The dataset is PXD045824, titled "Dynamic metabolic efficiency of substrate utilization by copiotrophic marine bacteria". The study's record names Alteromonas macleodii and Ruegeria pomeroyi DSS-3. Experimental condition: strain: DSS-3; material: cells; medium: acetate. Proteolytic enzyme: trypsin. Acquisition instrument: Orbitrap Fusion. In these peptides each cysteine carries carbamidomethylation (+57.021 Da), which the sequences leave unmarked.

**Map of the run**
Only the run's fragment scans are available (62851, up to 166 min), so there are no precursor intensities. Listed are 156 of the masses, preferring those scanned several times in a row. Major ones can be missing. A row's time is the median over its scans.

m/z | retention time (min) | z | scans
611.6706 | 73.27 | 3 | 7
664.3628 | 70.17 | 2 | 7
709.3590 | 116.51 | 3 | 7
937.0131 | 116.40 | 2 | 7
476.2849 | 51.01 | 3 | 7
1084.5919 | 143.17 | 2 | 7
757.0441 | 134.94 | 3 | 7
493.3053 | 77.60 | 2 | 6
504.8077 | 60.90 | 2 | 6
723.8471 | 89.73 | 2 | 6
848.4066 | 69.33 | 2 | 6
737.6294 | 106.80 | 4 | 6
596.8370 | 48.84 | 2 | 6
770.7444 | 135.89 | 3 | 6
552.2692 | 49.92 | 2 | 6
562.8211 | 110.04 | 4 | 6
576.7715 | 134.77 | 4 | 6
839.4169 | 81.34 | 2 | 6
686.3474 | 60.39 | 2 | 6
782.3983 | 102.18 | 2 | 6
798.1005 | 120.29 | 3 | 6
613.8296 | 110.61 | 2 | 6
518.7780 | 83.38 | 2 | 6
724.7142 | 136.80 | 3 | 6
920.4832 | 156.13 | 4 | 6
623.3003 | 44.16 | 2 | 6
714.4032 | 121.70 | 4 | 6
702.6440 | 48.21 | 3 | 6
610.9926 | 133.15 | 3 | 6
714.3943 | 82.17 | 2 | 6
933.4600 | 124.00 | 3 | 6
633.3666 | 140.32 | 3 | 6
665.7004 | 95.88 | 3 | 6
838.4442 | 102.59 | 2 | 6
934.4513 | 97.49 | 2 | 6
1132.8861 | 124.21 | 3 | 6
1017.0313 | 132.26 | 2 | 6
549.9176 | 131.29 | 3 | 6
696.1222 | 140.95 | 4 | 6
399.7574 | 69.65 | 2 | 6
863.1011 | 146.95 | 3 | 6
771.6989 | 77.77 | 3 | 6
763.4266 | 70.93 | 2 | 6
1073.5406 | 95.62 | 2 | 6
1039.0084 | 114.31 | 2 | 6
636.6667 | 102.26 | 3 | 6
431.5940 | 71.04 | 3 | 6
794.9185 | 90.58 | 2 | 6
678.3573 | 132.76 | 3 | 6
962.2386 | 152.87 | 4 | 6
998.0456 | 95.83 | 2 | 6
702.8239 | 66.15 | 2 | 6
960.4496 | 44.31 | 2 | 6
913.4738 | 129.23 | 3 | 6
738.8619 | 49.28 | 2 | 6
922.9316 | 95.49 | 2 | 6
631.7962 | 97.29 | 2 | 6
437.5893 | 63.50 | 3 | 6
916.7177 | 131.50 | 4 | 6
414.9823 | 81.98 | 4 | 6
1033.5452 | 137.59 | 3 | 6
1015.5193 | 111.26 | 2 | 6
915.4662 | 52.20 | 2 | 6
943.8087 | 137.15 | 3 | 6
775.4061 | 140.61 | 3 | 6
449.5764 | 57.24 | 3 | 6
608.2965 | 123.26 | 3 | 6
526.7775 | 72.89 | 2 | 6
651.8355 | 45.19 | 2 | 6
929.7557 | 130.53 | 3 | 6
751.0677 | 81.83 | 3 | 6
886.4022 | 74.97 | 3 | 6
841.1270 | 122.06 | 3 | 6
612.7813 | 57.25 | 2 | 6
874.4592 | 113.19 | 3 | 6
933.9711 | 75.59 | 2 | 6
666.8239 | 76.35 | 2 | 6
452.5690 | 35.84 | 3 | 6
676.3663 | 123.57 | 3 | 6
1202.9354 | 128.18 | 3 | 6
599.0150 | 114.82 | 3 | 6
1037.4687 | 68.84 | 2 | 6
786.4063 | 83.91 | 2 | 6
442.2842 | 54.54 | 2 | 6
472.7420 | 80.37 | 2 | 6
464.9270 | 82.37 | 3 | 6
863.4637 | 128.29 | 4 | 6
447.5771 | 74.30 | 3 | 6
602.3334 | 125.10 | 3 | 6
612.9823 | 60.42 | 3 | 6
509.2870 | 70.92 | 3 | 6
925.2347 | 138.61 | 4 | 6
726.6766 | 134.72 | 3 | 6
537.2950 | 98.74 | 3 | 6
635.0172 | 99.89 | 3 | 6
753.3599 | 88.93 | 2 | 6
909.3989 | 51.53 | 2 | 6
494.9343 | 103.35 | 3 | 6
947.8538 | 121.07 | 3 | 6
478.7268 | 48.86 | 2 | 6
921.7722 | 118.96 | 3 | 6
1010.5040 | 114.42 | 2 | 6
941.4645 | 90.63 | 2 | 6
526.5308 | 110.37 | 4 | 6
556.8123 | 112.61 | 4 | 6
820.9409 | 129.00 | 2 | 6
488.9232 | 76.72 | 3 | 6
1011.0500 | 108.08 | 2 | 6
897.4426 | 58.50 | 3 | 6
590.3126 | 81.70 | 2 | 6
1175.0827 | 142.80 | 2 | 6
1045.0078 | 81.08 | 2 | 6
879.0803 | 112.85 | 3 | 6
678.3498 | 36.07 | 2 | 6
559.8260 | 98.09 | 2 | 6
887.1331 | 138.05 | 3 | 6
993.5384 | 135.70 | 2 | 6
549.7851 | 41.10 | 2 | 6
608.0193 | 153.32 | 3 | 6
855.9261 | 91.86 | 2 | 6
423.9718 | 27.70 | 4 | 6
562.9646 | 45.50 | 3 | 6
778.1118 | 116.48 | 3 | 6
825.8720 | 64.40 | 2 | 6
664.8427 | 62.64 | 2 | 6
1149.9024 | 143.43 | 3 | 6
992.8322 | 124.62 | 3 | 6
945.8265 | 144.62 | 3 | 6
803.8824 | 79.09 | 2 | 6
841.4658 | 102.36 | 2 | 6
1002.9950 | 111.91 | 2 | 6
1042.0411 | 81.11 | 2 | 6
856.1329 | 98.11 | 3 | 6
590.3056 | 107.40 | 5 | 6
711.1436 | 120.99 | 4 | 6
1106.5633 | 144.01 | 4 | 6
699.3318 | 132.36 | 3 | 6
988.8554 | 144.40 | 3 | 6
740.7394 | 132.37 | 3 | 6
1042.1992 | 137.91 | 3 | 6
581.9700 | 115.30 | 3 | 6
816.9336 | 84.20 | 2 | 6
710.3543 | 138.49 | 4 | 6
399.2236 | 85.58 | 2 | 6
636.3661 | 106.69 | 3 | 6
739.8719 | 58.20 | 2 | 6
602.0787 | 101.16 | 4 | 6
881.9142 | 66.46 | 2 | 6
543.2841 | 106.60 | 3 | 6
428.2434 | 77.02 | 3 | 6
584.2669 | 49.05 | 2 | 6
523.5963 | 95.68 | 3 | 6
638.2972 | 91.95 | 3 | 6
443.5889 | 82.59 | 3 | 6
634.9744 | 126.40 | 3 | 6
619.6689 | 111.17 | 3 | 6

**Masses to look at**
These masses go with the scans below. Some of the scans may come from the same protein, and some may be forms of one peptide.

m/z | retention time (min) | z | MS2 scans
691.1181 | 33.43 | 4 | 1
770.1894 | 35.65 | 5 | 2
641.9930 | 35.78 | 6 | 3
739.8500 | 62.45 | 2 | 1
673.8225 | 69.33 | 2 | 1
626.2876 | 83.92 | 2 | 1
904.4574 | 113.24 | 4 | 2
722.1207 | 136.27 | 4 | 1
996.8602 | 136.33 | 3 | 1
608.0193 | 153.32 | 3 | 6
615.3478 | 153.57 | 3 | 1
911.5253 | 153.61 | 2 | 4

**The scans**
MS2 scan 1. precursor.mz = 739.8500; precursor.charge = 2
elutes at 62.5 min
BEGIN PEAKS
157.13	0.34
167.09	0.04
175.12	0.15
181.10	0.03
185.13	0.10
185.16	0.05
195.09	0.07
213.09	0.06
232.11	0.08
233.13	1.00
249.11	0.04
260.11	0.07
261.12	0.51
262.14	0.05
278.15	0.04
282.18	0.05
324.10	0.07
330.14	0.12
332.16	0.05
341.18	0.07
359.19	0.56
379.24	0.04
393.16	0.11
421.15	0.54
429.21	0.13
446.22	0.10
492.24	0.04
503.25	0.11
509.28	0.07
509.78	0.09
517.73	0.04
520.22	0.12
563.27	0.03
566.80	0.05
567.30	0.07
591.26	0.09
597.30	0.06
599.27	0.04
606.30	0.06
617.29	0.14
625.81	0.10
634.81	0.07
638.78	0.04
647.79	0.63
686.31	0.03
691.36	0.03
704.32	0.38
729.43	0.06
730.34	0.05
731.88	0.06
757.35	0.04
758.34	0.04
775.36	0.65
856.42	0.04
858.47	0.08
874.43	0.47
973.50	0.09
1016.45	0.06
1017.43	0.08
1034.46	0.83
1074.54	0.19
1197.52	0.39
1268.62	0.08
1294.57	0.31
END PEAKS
Assignment: ALPYCVASNGSPDK
Match probability: 99%
Peak labels: a2 157.13 | b2 185.13 | PD internal 213.09 | CV-CO internal 232.11 | PY-CO internal 233.13 | CV internal 260.11 | PY internal 261.12 | y2 262.14 | b3 282.18 | YC internal 324.10 | y3-H2O 341.18 | y3 359.19 | PYC internal 421.15 | y4 446.22 | y5 503.25 | y10 2+ 517.73 | PYCV internal 520.22 | PYCVA internal 591.26 | y11 2+ 599.27 | y6 617.29 | y12-H2O 2+ 638.78 | y12 2+ 647.79 | y7-H2O 686.31 | y7 704.32 | y8-H2O 757.35 | y8-NH3 758.34 | y8 775.36 | y9-H2O 856.42 | y9 874.43 | b10-NH3 1016.45 | y10-NH3 1017.43 | y10 1034.46 | y11 1197.52 | y12 1294.57

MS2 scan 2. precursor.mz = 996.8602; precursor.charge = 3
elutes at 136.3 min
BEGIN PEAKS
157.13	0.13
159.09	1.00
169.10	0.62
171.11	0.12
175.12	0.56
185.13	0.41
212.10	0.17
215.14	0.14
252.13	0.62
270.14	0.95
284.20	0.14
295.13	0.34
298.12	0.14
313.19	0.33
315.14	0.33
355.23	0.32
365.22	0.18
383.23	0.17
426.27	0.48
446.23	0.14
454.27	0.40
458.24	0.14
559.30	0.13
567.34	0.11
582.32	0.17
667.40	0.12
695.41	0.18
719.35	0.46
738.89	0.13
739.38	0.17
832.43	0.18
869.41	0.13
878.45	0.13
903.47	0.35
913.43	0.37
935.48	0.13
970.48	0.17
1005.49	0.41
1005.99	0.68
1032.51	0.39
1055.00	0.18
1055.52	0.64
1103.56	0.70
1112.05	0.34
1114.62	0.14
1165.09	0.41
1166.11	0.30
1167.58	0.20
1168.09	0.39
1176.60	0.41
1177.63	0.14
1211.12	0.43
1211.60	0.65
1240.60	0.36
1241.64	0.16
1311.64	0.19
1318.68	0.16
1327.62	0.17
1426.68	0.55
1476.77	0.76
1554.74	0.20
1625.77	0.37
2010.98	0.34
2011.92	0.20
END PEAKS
Assignment: unidentified
Some peaks fit a peptide that may have been co-isolated: IAPATLAQLVALAEAQDAHAEALCLGVDR [z=3] - y1 175.12 | b2 185.13 | b5 454.27 | y6 719.35 | y7 832.43 | y8 903.47 | y9 1032.51 | y10 1103.56 | y12 1311.64 | y13 1426.68 | y15 1625.77

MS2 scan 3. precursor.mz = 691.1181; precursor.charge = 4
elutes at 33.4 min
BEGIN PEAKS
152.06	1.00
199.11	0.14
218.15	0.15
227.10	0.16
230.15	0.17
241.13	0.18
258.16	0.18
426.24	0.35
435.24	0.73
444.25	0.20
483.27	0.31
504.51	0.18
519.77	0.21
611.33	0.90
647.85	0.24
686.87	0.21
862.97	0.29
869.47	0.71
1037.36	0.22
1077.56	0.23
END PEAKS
Assignment: TRPQQPTQTAETKPEAKPEAKPEAK
Match probability: 90%
Peak labels: PT internal 199.11 | y2 218.15 | PE internal 227.10 | TK internal 230.15 | b2-NH3 241.13 | b2 258.16 | y4-H2O 426.24 | y8 2+ 435.24 | y4 444.25 | b4 483.27 | b9 2+ 519.77 | b5 611.33 | y12 2+ 647.85 | precursor-NH3 4+ 686.87 | y8 869.47

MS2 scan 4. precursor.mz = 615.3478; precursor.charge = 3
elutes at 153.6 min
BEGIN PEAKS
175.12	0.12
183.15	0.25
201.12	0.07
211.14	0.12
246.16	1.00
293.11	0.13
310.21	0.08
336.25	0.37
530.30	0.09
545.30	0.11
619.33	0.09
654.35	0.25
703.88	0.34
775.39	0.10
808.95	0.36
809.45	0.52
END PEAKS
Assignment: AGVPLVAGISDLLAALDAR + a sodium ion in place of a proton (+21.982 Da) (site open)
Match probability: 40%
Peak labels: y1 175.12 | PL-CO internal 183.15 | IS internal 201.12 | PL internal 211.14 | y2 246.16 | VPL internal 310.21 | y5 545.30 | y13 2+ 654.35 | y14 2+ 703.88 | y16 2+ 808.95 | y16 2+ 13C 809.45

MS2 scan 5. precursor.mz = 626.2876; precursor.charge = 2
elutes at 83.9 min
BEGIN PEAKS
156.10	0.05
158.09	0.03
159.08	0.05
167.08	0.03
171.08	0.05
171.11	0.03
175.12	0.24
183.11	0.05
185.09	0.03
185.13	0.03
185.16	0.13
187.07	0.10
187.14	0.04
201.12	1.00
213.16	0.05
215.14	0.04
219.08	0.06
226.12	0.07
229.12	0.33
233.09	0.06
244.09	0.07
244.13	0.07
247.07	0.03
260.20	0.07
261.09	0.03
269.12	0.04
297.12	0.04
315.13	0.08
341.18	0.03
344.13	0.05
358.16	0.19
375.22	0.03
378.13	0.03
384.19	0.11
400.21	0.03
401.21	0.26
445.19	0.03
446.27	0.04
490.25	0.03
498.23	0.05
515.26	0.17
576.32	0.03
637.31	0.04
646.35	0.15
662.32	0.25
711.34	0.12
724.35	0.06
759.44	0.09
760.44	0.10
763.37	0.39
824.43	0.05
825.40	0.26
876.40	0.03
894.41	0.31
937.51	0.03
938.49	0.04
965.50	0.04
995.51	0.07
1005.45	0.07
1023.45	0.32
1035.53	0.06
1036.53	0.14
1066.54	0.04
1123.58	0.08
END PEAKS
Assignment: DIEMTFNPER
Match probability: 99%
Peak labels: y1-NH3 158.09 | y1 175.12 | a2 201.12 | b2 229.12 | MT internal 233.09 | EM internal 261.09 | b3 358.16 | y3-NH3 384.19 | y3 401.21 | y4-NH3 498.23 | y4 515.26 | y5 662.32 | y6 763.37 | y7-H2O 876.40 | y7 894.41 | y8-H2O 1005.45 | y8 1023.45
Apparently also in the isolation window: ADAGITSFDDLK [z=2] - b2 187.07 | y2 260.20 | b4 315.13 | y3 375.22 | y4 490.25 | y5 637.31 | y6 724.35 | y7 825.40 | y8 938.49 | y9 995.51 | y10 1066.54

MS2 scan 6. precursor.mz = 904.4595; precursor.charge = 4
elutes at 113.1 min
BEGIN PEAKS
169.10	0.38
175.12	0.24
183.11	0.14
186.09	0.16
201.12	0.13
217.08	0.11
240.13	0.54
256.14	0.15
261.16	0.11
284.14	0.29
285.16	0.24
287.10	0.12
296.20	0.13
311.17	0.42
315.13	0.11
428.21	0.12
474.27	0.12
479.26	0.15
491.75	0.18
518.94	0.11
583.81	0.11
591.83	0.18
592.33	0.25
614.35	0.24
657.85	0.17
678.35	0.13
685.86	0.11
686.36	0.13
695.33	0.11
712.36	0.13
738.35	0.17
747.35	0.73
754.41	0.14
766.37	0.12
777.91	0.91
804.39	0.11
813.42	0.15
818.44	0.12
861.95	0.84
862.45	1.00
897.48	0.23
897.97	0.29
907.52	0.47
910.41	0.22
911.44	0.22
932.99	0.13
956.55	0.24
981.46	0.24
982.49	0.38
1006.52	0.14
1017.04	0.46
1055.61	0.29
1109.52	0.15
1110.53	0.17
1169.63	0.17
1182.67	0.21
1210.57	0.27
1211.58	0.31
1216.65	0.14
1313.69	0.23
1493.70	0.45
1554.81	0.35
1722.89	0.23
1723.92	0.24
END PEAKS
Assignment: NAVNEALAQALAASEEPAAAPAPSGPPLTSGEKESLR
Match probability: 90%
Peak labels: y1 175.12 | b2 186.09 | PAA internal 240.13 | b3 285.16 | PAAA internal 311.17 | NEA internal 315.13 | NEAL internal 428.21 | PAAAPA internal 479.26 | y15 3+ 518.94 | y5-H2O 614.35 | y21 3+ 678.35 | y13 2+ 685.86 | y13 2+ 13C 686.36 | b7-NH3 695.33 | b7 712.36 | b8-NH3 766.37 | y15 2+ 777.91 | y16 2+ 813.42 | y7 818.44 | y17 2+ 861.95 | y17 2+ 13C 862.45 | y18 2+ 897.48 | y18 2+ 13C 897.97 | b9 911.44 | y19 2+ 932.99 | b10 982.49 | y9 1006.52 | y21 2+ 1017.04 | y11 1216.65 | y12 1313.69 | y15 1554.81 | y17 1722.89

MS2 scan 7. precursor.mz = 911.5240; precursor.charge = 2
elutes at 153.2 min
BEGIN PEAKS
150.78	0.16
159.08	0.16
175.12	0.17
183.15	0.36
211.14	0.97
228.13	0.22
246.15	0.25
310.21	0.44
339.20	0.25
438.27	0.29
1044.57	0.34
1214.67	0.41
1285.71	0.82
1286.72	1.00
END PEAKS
Assignment: AGVPLVAGISDLLAALDAR
Match probability: 90%
Peak labels: y1 175.12 | PL-CO internal 183.15 | PL internal 211.14 | b3 228.13 | y2 246.15 | VPL internal 310.21 | b5 438.27 | y10 1044.57 | y12 1214.67 | y13 1285.71 | y13 13C 1286.72

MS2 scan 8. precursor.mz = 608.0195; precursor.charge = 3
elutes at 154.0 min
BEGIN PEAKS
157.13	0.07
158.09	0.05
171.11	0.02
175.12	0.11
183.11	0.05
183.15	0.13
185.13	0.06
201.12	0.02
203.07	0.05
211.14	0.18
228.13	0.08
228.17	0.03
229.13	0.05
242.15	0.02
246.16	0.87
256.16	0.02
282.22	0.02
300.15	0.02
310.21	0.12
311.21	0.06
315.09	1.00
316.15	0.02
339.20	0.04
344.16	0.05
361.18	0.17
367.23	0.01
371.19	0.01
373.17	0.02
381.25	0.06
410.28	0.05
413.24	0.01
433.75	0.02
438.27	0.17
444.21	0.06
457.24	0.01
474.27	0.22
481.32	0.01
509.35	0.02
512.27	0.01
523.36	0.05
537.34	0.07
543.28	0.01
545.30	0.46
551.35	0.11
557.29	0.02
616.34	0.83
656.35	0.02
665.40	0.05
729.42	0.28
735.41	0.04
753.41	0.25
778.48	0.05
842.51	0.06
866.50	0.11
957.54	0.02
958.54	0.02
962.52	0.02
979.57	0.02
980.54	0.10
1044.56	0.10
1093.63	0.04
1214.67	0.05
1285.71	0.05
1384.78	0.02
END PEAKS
Same neutral mass as scan 7, at another charge. Recurring here: that scan's b3, b5, y1, y2, y10, y12 and y13.
Assignment: AGVPLVAGISDLLAALDAR
Match probability: 99%
Peak labels: LA-CO internal 157.13 | y1-NH3 158.09 | VA internal 171.11 | y1 175.12 | IS-H2O internal 183.11 | PL-CO internal 183.15 | LA internal 185.13 | IS internal 201.12 | SD internal 203.07 | PL internal 211.14 | b3 228.13 | y2-NH3 229.13 | AGI internal 242.15 | y2 246.16 | LAA internal 256.16 | VPL internal 310.21 | ISD internal 316.15 | y3-NH3 344.16 | y3 361.18 | GVPL internal 367.23 | AALD internal 371.19 | GISD internal 373.17 | PLVA internal 381.25 | a5 410.28 | y8-NH3 2+ 413.24 | b5 438.27 | y4-NH3 457.24 | y4 474.27 | a6 509.35 | b6 537.34 | y5 545.30 | PLVAGI internal 551.35 | y6 616.34 | b8 665.40 | y7 729.42 | b9 778.48 | y8 842.51 | y9 957.54 | y9 13C 958.54 | b11-H2O 962.52 | b11 980.54 | y10 1044.56 | b12 1093.63 | y12 1214.67 | y13 1285.71 | y14 1384.78

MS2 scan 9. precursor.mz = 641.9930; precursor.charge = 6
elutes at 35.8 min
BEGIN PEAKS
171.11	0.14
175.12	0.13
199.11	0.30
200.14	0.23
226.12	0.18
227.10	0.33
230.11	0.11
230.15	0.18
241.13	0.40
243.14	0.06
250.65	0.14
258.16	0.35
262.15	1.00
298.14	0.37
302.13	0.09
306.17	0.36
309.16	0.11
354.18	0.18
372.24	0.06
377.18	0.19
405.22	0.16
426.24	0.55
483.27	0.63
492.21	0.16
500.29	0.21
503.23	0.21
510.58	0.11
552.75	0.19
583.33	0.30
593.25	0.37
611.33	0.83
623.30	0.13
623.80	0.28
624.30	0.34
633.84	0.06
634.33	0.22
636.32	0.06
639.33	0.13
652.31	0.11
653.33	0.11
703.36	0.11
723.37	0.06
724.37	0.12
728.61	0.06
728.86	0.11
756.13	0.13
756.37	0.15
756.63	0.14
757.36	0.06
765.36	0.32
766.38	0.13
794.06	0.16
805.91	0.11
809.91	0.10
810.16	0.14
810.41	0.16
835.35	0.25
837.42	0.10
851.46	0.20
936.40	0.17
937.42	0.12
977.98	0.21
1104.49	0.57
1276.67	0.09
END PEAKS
Compared with scan 3, this peptide measures about 1085.47 Da heavier. Recurring here: scan 3's b2, b4 and b5. Shifted by that mass, divided by the ion's charge: scan 3's y8 2+ to 977.98 (y19 2+ here).
Assignment: TRPQQPTQTAETKPEAKPEAKPEAKPATGGQTDDSR
Match probability: 90%
Peak labels: PT-CO internal 171.11 | y1 175.12 | PT internal 199.11 | AK internal 200.14 | PQ internal 226.12 | PE internal 227.10 | TQ internal 230.11 | TK internal 230.15 | b2-NH3 241.13 | b2 258.16 | y2 262.15 | PEA internal 298.14 | TAE internal 302.13 | b5 2+ 306.17 | PQQ internal 354.18 | y3 377.18 | b7 2+ 405.22 | KPEA internal 426.24 | b4 483.27 | y4 492.21 | y15 3+ 510.58 | y11 2+ 552.75 | a5 583.33 | y5 593.25 | b5 611.33 | y13 2+ 652.31 | y15 2+ 765.36 | y23 3+ 794.06 | y8 835.35 | y9 936.40 | y19 2+ 977.98 | y11 1104.49

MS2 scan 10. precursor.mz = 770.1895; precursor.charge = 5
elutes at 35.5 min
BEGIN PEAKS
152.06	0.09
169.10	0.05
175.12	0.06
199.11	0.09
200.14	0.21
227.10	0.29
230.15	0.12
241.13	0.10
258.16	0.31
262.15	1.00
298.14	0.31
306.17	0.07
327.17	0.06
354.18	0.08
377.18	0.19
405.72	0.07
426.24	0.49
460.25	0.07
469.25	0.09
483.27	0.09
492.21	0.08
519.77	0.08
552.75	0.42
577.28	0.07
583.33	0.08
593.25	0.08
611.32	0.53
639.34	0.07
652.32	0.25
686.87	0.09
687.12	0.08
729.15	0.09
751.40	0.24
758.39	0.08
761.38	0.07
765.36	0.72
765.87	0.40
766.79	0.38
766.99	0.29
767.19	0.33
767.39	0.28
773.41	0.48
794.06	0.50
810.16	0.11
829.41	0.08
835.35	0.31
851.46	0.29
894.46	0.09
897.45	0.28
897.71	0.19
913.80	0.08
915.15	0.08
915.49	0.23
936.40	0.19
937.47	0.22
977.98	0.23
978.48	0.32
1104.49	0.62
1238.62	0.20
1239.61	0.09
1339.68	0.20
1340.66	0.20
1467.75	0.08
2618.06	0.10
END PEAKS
The same neutral mass as scan 9, at another charge and at about the same time. Recurring here: scan 9's y8, y9, y11, y11 2+, y13 2+, y15 2+, y19 2+ and y23 3+.
Assignment: TRPQQPTQTAETKPEAKPEAKPEAKPATGGQTDDSR
Match probability: 99%
Peak labels: PA internal 169.10 | y1 175.12 | PT internal 199.11 | AK internal 200.14 | PE internal 227.10 | TK internal 230.15 | b2-NH3 241.13 | b2 258.16 | y2 262.15 | PEA internal 298.14 | b5 2+ 306.17 | QPT internal 327.17 | PQQ internal 354.18 | y3 377.18 | KPEA internal 426.24 | b8-H2O 2+ 460.25 | b8 2+ 469.25 | b4 483.27 | y4 492.21 | b9 2+ 519.77 | y11 2+ 552.75 | a5 583.33 | y5 593.25 | b5 611.32 | y13 2+ 652.32 | y15 2+ 765.36 | precursor-NH3 5+ 766.79 | precursor-NH3 5+ 13C 766.99 | precursor-NH3 5+ 13C2 767.19 | precursor-NH3 5+ 13C3 767.39 | b21 3+ 773.41 | y23 3+ 794.06 | y16 2+ 829.41 | y8 835.35 | b25 3+ 915.15 | b25 3+ 13C 915.49 | y9 936.40 | b8 937.47 | y19 2+ 977.98 | y19 2+ 13C 978.48 | y11 1104.49 | b11 1238.62 | b12 1339.68 | b13 1467.75

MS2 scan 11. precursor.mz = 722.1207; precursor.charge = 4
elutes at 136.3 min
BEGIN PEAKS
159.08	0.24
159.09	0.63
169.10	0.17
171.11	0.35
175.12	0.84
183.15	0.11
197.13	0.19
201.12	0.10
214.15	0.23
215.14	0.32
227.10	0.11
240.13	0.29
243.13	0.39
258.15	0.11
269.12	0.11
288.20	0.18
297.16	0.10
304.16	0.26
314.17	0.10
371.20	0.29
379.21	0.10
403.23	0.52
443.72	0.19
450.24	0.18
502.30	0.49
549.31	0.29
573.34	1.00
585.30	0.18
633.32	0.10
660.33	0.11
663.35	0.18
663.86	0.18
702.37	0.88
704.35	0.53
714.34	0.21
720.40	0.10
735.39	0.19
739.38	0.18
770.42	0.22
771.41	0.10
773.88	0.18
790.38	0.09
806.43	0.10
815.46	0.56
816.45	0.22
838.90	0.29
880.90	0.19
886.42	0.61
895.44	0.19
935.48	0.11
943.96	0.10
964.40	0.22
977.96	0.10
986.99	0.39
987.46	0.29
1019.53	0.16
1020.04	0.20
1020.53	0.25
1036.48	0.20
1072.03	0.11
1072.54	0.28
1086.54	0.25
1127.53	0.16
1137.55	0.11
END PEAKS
Assignment: unknown

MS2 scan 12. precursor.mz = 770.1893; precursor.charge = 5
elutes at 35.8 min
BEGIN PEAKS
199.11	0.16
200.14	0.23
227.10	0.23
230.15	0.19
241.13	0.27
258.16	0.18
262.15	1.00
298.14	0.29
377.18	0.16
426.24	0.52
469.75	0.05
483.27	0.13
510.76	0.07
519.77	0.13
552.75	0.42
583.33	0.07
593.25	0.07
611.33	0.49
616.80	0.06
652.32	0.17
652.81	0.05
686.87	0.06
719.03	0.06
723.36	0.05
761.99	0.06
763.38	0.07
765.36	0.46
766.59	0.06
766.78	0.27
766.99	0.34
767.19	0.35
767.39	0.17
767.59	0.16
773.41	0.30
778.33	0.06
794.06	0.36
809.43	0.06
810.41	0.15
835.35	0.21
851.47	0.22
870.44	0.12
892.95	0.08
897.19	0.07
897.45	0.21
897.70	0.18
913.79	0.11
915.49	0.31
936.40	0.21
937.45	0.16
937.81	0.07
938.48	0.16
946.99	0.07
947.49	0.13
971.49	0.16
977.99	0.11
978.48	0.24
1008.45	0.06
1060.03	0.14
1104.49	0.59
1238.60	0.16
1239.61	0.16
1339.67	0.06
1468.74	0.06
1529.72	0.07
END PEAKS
The same precursor as scan 10 and at about the same time. The peaks in common include that scan's y8, y9, y11, y11 2+, y13 2+, y15 2+, y19 2+ and y23 3+.
Assignment: TRPQQPTQTAETKPEAKPEAKPEAKPATGGQTDDSR
Match probability: 99%
Peak labels: PT internal 199.11 | AK internal 200.14 | PE internal 227.10 | TK internal 230.15 | b2-NH3 241.13 | b2 258.16 | y2 262.15 | PEA internal 298.14 | y3 377.18 | KPEA internal 426.24 | b4 483.27 | b9-H2O 2+ 510.76 | b9 2+ 519.77 | y11 2+ 552.75 | a5 583.33 | y5 593.25 | b5 611.33 | y12 2+ 616.80 | y13 2+ 652.32 | y15 2+ 765.36 | precursor-H2O 5+ 766.59 | precursor-NH3 5+ 766.78 | precursor-NH3 5+ 13C 766.99 | precursor-NH3 5+ 13C2 767.19 | precursor-NH3 5+ 13C3 767.39 | b21 3+ 773.41 | y7 778.33 | y23 3+ 794.06 | b7 809.43 | y8 835.35 | y25 3+ 870.44 | y9 936.40 | b17-NH3 2+ 938.48 | b17 2+ 946.99 | b26 3+ 947.49 | y19 2+ 977.99 | y19 2+ 13C 978.48 | b19 2+ 1060.03 | y11 1104.49 | b11 1238.60 | b11 13C 1239.61 | b12 1339.67 | y15 1529.72

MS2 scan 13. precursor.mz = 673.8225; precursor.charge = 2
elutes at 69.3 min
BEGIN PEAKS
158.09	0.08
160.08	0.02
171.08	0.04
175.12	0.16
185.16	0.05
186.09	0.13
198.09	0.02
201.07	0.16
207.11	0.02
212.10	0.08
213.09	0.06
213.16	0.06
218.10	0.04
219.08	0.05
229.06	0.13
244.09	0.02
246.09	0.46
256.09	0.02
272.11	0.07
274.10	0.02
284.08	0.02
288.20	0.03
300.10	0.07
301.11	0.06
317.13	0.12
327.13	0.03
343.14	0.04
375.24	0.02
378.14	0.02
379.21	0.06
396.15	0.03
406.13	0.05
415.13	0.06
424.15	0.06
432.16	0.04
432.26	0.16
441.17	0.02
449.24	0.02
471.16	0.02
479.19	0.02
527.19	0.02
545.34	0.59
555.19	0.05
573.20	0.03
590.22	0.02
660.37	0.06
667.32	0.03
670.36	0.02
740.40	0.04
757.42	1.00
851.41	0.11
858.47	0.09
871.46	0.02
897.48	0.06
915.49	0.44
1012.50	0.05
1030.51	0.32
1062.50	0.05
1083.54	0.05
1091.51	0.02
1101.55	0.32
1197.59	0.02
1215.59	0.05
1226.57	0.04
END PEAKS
Assignment: MNADGTPDIGSIR
Match probability: 99%
Peak labels: y1-NH3 158.09 | y1 175.12 | NA internal 186.09 | PD internal 213.09 | a2 218.10 | b2-NH3 229.06 | ADG internal 244.09 | b2 246.09 | DGT-H2O internal 256.09 | DGT internal 274.10 | y2 288.20 | b3-NH3 300.10 | NAD internal 301.11 | b3 317.13 | y3 375.24 | y7 2+ 379.21 | b4-NH3 415.13 | b4 432.16 | y4 432.26 | y9-H2O 2+ 449.24 | y5 545.34 | b6-NH3 573.20 | b6 590.22 | y6 660.37 | y7-NH3 740.40 | y7 757.42 | y8 858.47 | y9-H2O 897.48 | y9 915.49 | y10-H2O 1012.50 | y10 1030.51 | y11-H2O 1083.54 | y11 1101.55 | y12-H2O 1197.59 | y12 1215.59

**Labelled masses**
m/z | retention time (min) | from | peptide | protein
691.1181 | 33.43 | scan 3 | TRPQQPTQTAETKPEAKPEAKPEAK | TonB domain protein, putative (Q5LNU3)
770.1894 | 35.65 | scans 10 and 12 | TRPQQPTQTAETKPEAKPEAKPEAKPATGGQTDDSR | TonB domain protein, putative (Q5LNU3)
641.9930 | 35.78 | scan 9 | TRPQQPTQTAETKPEAKPEAKPEAKPATGGQTDDSR | TonB domain protein, putative (Q5LNU3)
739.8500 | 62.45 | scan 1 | ALPYCVASNGSPDK | HAD-superfamily hydrolase, subfamily IA, variant 1 (Q5LM01)
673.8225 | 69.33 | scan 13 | MNADGTPDIGSIR | TonB domain protein, putative (Q5LNU3)
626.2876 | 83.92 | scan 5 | DIEMTFNPER | TonB domain protein, putative (Q5LNU3)
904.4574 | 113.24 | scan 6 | NAVNEALAQALAASEEPAAAPAPSGPPLTSGEKESLR | TonB domain protein, putative (Q5LNU3)
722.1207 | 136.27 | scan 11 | unknown | -
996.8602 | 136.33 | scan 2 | unknown | -
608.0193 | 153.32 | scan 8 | AGVPLVAGISDLLAALDAR | HAD-superfamily hydrolase, subfamily IA, variant 1 (Q5LM01)
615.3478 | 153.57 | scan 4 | AGVPLVAGISDLLAALDAR + a sodium ion in place of a proton (+21.982 Da) (site open) (only a guess) | HAD-superfamily hydrolase, subfamily IA, variant 1 (Q5LM01), if the peptide is right
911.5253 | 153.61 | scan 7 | AGVPLVAGISDLLAALDAR | HAD-superfamily hydrolase, subfamily IA, variant 1 (Q5LM01)

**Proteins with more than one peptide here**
- Scans 1, 7 and 8: 2 peptides of HAD-superfamily hydrolase, subfamily IA, variant 1 (SPO3762, Q5LM01). These scans cover residues 82-114 of its 212 residues. Scan 4 may belong here too.
- Scans 3, 5, 6, 9, 10, 12 and 13: 5 peptides of TonB domain protein, putative (SPO3110, Q5LNU3). These scans cover residues 213-285, 312-324 and 367-376 of its 380 residues.